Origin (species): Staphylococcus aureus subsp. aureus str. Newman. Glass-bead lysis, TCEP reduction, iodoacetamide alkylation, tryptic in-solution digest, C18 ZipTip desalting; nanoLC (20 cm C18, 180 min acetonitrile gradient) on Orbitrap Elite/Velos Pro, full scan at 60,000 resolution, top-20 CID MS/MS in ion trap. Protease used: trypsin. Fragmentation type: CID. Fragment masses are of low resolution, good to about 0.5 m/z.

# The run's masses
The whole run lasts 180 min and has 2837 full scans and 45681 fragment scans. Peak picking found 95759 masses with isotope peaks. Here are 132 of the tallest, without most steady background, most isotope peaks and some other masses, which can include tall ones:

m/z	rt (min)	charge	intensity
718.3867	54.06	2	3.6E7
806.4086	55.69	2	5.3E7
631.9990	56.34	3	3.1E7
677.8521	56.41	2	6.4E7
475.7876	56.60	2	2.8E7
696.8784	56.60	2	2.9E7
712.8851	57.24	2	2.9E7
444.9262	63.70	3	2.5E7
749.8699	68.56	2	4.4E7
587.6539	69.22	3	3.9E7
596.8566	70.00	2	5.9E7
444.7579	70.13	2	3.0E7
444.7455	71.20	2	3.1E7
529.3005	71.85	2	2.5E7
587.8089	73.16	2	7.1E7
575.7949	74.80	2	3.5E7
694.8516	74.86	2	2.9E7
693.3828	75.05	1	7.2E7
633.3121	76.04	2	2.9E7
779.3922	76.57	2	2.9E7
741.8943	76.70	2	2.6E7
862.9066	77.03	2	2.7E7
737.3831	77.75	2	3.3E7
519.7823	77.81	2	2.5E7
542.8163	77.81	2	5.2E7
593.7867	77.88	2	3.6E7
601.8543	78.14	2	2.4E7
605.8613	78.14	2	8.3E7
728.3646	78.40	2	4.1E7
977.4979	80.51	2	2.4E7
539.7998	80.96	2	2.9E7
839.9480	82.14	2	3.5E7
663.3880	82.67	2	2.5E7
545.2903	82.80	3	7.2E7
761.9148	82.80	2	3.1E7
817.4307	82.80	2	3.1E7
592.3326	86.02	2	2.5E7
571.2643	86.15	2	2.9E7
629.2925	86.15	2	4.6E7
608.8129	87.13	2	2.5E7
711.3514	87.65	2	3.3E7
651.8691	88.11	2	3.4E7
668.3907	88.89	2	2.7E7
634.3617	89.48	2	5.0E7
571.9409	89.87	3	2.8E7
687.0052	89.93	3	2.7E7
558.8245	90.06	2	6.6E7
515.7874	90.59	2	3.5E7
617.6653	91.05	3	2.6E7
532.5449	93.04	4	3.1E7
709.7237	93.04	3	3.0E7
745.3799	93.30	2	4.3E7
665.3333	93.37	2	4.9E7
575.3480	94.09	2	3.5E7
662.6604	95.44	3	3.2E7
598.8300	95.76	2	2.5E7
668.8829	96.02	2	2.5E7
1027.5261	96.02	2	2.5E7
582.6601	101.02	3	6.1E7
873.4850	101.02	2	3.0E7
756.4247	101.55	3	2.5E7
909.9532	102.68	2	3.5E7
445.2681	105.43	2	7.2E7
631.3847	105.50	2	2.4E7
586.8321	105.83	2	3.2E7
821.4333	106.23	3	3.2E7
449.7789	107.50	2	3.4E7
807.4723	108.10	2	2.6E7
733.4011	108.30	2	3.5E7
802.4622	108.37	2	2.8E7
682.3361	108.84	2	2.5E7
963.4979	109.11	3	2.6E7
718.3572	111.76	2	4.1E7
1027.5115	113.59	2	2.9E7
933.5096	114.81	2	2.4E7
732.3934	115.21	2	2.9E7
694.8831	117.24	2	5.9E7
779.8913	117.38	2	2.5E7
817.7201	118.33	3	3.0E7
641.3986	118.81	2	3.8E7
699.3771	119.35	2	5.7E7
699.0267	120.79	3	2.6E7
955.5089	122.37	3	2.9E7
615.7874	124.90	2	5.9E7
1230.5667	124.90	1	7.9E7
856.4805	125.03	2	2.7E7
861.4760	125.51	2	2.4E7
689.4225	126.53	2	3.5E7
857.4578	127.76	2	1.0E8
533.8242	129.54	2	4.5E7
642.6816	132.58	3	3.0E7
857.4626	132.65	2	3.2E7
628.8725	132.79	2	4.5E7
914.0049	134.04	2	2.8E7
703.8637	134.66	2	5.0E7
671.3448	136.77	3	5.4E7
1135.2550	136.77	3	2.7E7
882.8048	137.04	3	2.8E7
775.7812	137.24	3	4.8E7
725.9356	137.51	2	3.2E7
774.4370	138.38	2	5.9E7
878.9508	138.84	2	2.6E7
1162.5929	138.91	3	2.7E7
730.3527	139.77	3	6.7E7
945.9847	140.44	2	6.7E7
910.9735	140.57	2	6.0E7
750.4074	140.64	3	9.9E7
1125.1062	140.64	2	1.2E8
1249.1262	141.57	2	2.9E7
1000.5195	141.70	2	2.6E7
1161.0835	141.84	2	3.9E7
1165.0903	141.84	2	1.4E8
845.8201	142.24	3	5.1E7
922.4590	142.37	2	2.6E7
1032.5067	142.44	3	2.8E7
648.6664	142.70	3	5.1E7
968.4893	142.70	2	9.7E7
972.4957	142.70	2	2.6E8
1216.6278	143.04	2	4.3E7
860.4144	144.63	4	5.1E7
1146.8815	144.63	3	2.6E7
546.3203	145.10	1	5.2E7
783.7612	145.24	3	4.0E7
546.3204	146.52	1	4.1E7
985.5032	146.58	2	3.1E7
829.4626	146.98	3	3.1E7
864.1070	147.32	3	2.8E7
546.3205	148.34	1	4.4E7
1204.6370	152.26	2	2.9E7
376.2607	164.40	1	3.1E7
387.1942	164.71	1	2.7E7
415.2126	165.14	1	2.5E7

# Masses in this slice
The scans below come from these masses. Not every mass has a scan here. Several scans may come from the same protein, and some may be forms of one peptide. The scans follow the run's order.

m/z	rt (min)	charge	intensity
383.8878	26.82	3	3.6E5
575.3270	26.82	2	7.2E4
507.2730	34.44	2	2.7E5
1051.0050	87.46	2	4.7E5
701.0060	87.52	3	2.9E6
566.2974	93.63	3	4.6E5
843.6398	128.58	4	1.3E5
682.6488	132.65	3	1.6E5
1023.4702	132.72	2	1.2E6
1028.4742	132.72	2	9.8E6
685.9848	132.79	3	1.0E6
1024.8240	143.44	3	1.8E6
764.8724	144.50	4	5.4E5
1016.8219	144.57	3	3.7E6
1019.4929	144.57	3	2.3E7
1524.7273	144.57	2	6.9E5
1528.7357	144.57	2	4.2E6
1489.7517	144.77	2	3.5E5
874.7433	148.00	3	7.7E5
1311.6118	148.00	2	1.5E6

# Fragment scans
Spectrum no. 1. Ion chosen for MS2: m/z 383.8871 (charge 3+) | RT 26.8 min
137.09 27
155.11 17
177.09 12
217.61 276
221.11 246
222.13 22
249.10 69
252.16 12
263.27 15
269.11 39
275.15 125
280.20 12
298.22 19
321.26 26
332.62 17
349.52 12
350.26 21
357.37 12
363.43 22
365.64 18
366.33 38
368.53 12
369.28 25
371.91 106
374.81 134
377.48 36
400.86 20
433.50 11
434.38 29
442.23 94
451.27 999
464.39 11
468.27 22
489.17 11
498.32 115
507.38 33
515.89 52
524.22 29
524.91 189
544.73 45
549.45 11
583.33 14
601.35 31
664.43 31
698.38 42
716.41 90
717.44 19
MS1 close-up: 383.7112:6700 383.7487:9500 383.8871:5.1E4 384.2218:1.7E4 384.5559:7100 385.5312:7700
Peak annotations:
137.09  y1-H2O
217.61  y3++
221.11  a2
249.10  b2
275.15  y4++
321.26  y2
350.26  b3
400.86  y6++
434.38  y3
442.23  y7-H2O++
451.27  y7++
468.27  b4-H2O
498.32  b8++
515.89  y8-H2O++
524.91  y8++
601.35  b5
664.43  y5
698.38  b6-H2O
716.41  b6
717.44  b6 13C
Leading candidate: TFTK(+8)DDIR(+10)K(+8), 99%

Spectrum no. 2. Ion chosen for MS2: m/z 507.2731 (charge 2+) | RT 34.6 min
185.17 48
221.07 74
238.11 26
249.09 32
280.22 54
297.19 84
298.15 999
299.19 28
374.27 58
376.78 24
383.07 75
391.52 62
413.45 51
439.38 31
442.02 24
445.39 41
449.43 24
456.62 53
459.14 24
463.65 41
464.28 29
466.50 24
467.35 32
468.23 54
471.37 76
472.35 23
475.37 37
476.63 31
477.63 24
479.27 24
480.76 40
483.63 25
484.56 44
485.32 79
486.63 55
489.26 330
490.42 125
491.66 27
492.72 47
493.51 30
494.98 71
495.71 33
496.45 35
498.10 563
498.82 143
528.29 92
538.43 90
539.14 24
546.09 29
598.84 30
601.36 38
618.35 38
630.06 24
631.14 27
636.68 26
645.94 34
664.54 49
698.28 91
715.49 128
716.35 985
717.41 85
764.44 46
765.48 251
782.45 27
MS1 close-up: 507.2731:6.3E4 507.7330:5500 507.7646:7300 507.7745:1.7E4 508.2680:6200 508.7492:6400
Relative to scan 1, this peptide measures about 136.11 Da lighter. Shared peaks include scan 1's b2, b5 and b6. Shifted by that mass: scan 1's y2 to 185.17 (y1 here), y3 to 298.15 (y2 here), y5 to 528.29 (y4 here).
Peak annotations:
185.17  y1
221.07  a2
249.09  b2
298.15  y2
468.23  b4-H2O
498.10  prec-H2O++
528.29  y4
601.36  b5
664.54  y5
698.28  b6-H2O
716.35  b6
717.41  b6 13C
765.48  y6
Leading candidate: TFTK(+8)DDIR(+10), 99%

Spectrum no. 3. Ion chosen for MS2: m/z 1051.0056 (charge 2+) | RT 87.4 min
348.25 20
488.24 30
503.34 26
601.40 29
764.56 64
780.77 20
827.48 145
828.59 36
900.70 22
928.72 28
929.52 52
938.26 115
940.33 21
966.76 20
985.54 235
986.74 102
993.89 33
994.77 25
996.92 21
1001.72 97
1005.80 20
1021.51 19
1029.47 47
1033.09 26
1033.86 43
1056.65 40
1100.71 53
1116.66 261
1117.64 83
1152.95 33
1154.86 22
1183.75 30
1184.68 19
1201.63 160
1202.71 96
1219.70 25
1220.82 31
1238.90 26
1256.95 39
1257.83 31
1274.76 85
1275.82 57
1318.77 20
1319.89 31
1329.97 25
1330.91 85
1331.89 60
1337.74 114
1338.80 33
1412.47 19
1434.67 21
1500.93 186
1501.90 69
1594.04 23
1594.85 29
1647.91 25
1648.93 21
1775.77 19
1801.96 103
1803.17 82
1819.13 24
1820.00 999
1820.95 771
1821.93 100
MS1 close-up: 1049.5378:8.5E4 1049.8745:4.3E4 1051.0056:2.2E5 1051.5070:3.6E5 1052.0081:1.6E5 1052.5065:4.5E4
Peak annotations:
601.40  b5
764.56  b6
827.48  y7
828.59  y7 13C
900.70  b7
928.72  y8
938.26  y16++
985.54  y9
1001.72  b8
1100.71  y10
1116.66  b9
1117.64  b9 13C
1183.75  y11-H2O
1201.63  y11
1202.71  y11 13C
1274.76  b11
1275.82  b11 13C
1319.89  y12-H2O
1337.74  y12
1338.80  y12 13C
1500.93  y13
1647.91  b14
1648.93  b14 13C
1801.96  b16-H2O
1820.00  b16
1820.95  b16 13C
Leading candidate: LIC(cam)DVYK(+8)TDGTPFEGDPR(+10), 99%

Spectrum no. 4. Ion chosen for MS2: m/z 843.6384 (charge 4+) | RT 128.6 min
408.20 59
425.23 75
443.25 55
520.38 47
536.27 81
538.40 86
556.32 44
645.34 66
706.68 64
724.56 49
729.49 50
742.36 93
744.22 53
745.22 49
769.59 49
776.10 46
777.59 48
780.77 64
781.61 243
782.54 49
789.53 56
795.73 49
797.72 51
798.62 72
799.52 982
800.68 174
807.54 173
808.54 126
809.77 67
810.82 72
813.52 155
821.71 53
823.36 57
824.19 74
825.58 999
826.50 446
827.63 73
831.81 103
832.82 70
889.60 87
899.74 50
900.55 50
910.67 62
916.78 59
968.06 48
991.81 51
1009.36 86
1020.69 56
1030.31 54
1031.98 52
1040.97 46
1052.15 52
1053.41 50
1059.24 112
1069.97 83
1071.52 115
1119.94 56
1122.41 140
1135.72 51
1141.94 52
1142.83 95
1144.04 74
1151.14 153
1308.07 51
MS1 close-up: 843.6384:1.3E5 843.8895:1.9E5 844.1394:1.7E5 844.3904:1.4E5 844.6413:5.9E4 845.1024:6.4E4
Peak annotations:
536.27  y9++
645.34  y5
777.59  b7
1059.24  b19++
1069.97  y19++
1071.52  y9
1151.14  b21++
Leading candidate: LDEK(+8)GEPTLELNDDGGYFDLAPTDLGENC(cam)R(+10), 60%

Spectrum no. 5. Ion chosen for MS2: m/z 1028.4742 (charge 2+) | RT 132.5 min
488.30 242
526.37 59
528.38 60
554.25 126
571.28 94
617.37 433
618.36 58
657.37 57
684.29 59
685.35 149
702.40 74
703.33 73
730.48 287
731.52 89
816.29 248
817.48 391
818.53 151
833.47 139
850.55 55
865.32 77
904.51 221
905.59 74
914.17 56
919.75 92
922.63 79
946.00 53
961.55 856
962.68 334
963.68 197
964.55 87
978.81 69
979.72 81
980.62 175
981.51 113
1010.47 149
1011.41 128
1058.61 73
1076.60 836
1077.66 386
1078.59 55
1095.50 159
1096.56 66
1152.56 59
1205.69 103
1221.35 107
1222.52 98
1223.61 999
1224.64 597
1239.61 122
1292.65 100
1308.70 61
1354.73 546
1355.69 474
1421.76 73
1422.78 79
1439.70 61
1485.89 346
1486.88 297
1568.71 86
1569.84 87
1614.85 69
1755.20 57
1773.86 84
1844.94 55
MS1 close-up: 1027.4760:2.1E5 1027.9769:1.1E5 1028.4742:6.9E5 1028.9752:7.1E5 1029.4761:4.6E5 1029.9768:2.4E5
Peak annotations:
488.30  y4
554.25  b5-NH3
571.28  b5
617.37  y5
618.36  y5 13C
684.29  b6-H2O
685.35  b6-NH3
702.40  b6
730.48  y6
731.52  y6 13C
816.29  b7-NH3
817.48  y7
818.53  y7 13C
833.47  b7
904.51  y8
905.59  y8 13C
922.63  y16++
961.55  y9
962.68  y9 13C
980.62  b8
981.51  b8 13C
1058.61  y10-H2O
1076.60  y10
1077.66  y10 13C
1095.50  b9
1096.56  b9 13C
1152.56  b10
1205.69  y11-H2O
1223.61  y11
1224.64  y11 13C
1239.61  b11
1308.70  b12-H2O
1354.73  y12
1355.69  y12 13C
1421.76  b13-H2O
1422.78  b13-NH3
1439.70  b13
1485.89  y13
1486.88  y13 13C
1568.71  b14
1569.84  b14 13C
1614.85  y14
Leading candidate: VLDNEMMFDGSSIEGFVR(+10), 99%

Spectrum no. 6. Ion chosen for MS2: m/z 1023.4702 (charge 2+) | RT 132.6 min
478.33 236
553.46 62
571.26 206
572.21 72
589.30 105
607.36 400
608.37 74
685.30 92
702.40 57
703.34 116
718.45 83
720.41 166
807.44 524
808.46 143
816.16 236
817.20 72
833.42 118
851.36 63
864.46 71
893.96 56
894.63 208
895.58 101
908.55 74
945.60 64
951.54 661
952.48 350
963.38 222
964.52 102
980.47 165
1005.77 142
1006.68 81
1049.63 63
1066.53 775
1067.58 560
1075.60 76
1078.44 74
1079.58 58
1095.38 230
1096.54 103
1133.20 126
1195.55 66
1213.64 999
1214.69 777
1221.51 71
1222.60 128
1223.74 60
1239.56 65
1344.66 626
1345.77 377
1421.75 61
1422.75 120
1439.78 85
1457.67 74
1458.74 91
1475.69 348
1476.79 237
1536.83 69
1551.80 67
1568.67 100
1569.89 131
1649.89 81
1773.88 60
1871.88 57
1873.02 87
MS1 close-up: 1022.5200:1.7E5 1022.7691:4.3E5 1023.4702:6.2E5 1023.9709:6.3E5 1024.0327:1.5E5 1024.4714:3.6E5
Compared with scan 5, the neutral mass is about 10.01 Da lighter. Shared peaks include that scan's b5, b7, b8, b9, b11, b13 and b14. Shifted by that mass: scan 5's y4 to 478.33, y5 to 607.36, y6 to 720.41, y7 to 807.44, y8 to 894.63.
Peak annotations:
478.33  y4
553.46  b5-H2O
571.26  b5
572.21  b5 13C
589.30  y5-H2O
607.36  y5
608.37  y5 13C
685.30  b6-NH3
703.34  y6-NH3
720.41  y6
807.44  y7
808.46  y7 13C
833.42  b7
894.63  y8
895.58  y8 13C
908.55  y16-H2O++
951.54  y9
952.48  y9 13C
963.38  b8-NH3
964.52  b8-NH3 13C
980.47  b8
1049.63  y10-NH3
1066.53  y10
1067.58  y10 13C
1078.44  b9-NH3
1079.58  b9-NH3 13C
1095.38  b9
1096.54  b9 13C
1195.55  y11-H2O
1213.64  y11
1214.69  y11 13C
1221.51  b11-H2O
1222.60  b11-NH3
1223.74  b11-NH3 13C
1239.56  b11
1344.66  y12
1345.77  y12 13C
1421.75  b13-H2O
1439.78  b13
1457.67  y13-H2O
1458.74  y13-NH3
1475.69  y13
1476.79  y13 13C
1551.80  b14-NH3
1568.67  b14
1871.88  b17
Leading candidate: VLDNEMMFDGSSIEGFVR, 99%

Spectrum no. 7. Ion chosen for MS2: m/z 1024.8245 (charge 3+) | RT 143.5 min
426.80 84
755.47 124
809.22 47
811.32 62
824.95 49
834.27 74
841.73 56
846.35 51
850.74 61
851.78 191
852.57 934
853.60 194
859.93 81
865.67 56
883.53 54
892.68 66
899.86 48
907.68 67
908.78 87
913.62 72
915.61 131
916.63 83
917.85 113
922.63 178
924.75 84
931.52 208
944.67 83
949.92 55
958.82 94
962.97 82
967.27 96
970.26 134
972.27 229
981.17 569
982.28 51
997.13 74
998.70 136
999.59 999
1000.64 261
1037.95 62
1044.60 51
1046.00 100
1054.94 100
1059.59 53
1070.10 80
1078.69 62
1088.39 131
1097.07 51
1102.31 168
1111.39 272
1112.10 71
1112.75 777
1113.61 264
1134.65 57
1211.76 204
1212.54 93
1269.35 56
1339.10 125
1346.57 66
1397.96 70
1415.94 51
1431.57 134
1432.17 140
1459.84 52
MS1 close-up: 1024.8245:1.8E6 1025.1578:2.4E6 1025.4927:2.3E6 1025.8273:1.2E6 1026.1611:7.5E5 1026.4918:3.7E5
Peak annotations:
426.80  y8++
755.47  y7
852.57  y8
853.60  y8 13C
922.63  b15-H2O++
931.52  b15++
970.26  y17++
972.27  b16-H2O++
981.17  b16++
999.59  y9
1000.64  y9 13C
1102.31  b18-H2O++
1111.39  b18++
1112.75  y10
1113.61  y10 13C
1134.65  b9
1211.76  y11
1339.10  b22++
1346.57  b11
1397.96  y12
1415.94  y24++
1431.57  b24++
Leading candidate: IEESDM(ox)YLHPDLDTWVIFPWTAGQGK(+8), 99%

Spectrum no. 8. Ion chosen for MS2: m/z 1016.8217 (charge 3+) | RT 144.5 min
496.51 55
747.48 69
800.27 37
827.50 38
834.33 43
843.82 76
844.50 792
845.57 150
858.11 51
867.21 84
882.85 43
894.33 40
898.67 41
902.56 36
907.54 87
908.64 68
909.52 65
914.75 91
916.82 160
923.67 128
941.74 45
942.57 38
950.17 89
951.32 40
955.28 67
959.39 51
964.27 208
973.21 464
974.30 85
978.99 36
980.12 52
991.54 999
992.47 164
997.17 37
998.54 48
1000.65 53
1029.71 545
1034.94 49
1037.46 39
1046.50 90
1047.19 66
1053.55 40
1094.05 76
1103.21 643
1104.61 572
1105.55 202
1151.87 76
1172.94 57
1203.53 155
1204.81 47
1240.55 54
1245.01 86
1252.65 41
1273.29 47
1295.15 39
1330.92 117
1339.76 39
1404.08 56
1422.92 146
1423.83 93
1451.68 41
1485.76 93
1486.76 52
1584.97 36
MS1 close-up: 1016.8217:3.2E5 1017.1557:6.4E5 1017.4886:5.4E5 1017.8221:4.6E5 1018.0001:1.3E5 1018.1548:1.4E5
Peak annotations:
747.48  y7
827.50  y8-NH3
844.50  y8
845.57  y8 13C
923.67  b15++
973.21  b16++
991.54  y9
992.47  y9 13C
1029.71  b17++
1094.05  b18-H2O++
1103.21  b18++
1104.61  y10
1105.55  y10 13C
1203.53  y11
1245.01  b20++
1295.15  b21++
1330.92  b22++
1451.68  b25++
Leading candidate: IEESDMYLHPDLDTWVIFPWTAGQGK, 99%

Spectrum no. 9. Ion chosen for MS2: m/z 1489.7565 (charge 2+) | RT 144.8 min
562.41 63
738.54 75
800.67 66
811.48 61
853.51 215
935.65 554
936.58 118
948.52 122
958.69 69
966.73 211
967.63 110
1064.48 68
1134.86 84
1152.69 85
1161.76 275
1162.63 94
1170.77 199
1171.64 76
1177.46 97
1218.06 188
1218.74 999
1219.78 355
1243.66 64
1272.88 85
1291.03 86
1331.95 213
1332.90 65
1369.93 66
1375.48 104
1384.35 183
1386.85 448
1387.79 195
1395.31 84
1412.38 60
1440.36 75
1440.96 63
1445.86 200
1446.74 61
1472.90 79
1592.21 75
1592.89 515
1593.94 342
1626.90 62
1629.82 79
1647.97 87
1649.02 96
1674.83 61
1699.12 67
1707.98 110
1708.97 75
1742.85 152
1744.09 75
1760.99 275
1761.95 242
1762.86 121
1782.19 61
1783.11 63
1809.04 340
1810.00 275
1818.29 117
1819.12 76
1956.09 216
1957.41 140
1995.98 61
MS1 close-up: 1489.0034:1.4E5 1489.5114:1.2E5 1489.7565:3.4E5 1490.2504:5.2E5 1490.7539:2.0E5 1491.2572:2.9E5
Peak annotations:
562.41  y4
738.54  b6
853.51  b7
935.65  y7
936.58  y7 13C
948.52  b8-H2O
966.73  b8
967.63  b8 13C
1152.69  b10-H2O
1161.76  y9
1162.63  y9 13C
1170.77  b10
1171.64  b10 13C
1218.74  y10
1219.78  y10 13C
1243.66  a11
1331.95  y11
1332.90  y11 13C
1386.85  b12
1387.79  b12 13C
1440.36  y24++
1445.86  y12
1446.74  y12 13C
1592.89  y13
1593.94  y13 13C
1629.82  b14-H2O
1647.97  b14
1649.02  b14 13C
1707.98  y14
1708.97  y14 13C
1760.99  b15
1761.95  b15 13C
1809.04  y15
1810.00  y15 13C
1956.09  y16
Leading candidate: VLK(+8)EMEDLGFTDFNLGPEPEFFLFK(+8), 90%

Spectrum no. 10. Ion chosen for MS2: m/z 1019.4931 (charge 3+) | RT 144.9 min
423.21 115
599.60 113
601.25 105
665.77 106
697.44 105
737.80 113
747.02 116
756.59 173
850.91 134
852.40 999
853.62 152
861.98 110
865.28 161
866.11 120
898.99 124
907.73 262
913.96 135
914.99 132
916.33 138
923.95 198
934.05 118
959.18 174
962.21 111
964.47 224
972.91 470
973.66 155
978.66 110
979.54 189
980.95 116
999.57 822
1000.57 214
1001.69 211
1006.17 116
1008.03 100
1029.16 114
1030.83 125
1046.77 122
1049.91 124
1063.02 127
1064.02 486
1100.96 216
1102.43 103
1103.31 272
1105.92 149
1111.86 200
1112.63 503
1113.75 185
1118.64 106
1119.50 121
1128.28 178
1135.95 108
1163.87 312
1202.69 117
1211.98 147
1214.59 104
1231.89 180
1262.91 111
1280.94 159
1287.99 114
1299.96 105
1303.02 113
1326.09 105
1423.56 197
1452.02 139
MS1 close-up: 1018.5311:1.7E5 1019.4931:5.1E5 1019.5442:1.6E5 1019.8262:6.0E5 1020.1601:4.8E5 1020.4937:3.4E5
Relative to scan 8, this peptide measures about 8.01 Da heavier. Shared peaks include that scan's b16++, b18++ and b25++. Shifted by that mass: that scan's y8 to 852.40, y9 to 999.57, y10 to 1112.63.
Peak annotations:
665.77  b11++
852.40  y8
972.91  b16++
999.57  y9
1000.57  y9 13C
1103.31  b18++
1112.63  y10
1113.75  y10 13C
1118.64  b9
1299.96  y22++
1423.56  b24++
1452.02  b25++
Leading candidate: IEESDMYLHPDLDTWVIFPWTAGQGK(+8), 90%

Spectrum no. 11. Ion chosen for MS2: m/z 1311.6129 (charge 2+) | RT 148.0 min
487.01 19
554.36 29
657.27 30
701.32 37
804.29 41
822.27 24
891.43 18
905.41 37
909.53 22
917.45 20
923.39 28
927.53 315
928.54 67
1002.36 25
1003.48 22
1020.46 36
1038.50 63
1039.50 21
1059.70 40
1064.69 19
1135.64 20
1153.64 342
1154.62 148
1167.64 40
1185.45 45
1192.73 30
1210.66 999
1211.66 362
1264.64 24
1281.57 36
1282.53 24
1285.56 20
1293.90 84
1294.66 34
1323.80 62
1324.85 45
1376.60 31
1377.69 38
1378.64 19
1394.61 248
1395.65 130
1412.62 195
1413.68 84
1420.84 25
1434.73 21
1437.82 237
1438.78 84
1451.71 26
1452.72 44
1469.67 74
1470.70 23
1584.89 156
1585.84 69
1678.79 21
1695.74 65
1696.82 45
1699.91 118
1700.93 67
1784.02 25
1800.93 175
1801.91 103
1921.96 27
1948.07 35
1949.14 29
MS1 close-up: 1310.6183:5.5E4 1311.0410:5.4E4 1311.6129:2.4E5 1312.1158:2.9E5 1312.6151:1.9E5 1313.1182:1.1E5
Peak annotations:
554.36  y4
657.27  b6-H2O
701.32  y5
804.29  b7-H2O
822.27  b7
905.41  b8-H2O
909.53  y7-H2O
923.39  b8
927.53  y7
928.54  y7 13C
1020.46  b9-H2O
1038.50  b9
1059.70  y18++
1135.64  y9-H2O
1153.64  y9
1154.62  y9 13C
1167.64  b10-H2O
1185.45  b10
1192.73  y10-H2O
1210.66  y10
1211.66  y10 13C
1281.57  b11-H2O
1323.80  y11
1324.85  y11 13C
1394.61  b12-H2O
1412.62  b12
1413.68  b12 13C
1420.84  y12-NH3
1437.82  y12
1438.78  y12 13C
1451.71  b13-H2O
1452.72  b13-NH3
1469.67  b13
1470.70  b13 13C
1584.89  y13
1585.84  y13 13C
1678.79  b15-NH3
1695.74  b15
1696.82  b15 13C
1699.91  y14
1700.93  y14 13C
1800.93  y15
1801.91  y15 13C
1921.96  b17
1948.07  y16
1949.14  y16 13C
Leading candidate: EMEDLGFTDFNLGPEPEFFLFK, 99%

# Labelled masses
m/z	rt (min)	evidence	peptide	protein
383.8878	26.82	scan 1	TFTK(+8)DDIR(+10)K(+8)	glnA
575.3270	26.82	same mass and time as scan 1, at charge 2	TFTK(+8)DDIR(+10)K(+8)	glnA
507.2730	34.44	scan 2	TFTK(+8)DDIR(+10)	glnA
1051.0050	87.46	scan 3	LIC(cam)DVYK(+8)TDGTPFEGDPR(+10)	glnA
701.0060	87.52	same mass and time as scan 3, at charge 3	LIC(cam)DVYK(+8)TDGTPFEGDPR(+10)	glnA
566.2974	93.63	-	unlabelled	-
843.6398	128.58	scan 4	LDEK(+8)GEPTLELNDDGGYFDLAPTDLGENC(cam)R(+10) (uncertain)	glnA, if the peptide is right
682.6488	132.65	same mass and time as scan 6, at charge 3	VLDNEMMFDGSSIEGFVR	glnA
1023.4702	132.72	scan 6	VLDNEMMFDGSSIEGFVR	glnA
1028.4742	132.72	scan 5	VLDNEMMFDGSSIEGFVR(+10)	glnA
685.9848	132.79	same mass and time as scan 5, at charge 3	VLDNEMMFDGSSIEGFVR(+10)	glnA
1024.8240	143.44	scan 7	IEESDM(ox)YLHPDLDTWVIFPWTAGQGK(+8)	glnA
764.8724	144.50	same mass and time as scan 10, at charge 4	IEESDMYLHPDLDTWVIFPWTAGQGK(+8)	glnA
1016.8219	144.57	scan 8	IEESDMYLHPDLDTWVIFPWTAGQGK	glnA
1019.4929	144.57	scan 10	IEESDMYLHPDLDTWVIFPWTAGQGK(+8)	glnA
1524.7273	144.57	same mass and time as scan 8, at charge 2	IEESDMYLHPDLDTWVIFPWTAGQGK	glnA
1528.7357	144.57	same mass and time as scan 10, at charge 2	IEESDMYLHPDLDTWVIFPWTAGQGK(+8)	glnA
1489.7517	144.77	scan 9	VLK(+8)EMEDLGFTDFNLGPEPEFFLFK(+8)	glnA
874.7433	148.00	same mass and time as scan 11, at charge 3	EMEDLGFTDFNLGPEPEFFLFK	glnA
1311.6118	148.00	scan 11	EMEDLGFTDFNLGPEPEFFLFK	glnA

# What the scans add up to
- Scans 1, 2, 3, 5, 6, 7, 8, 9, 10 and 11: 7 peptides of Glutamine synthetase (glnA, P0A040). These scans cover residues 5-13, 47-90, 94-111 and 117-141 of its 446 residues. Scan 4 may belong here too.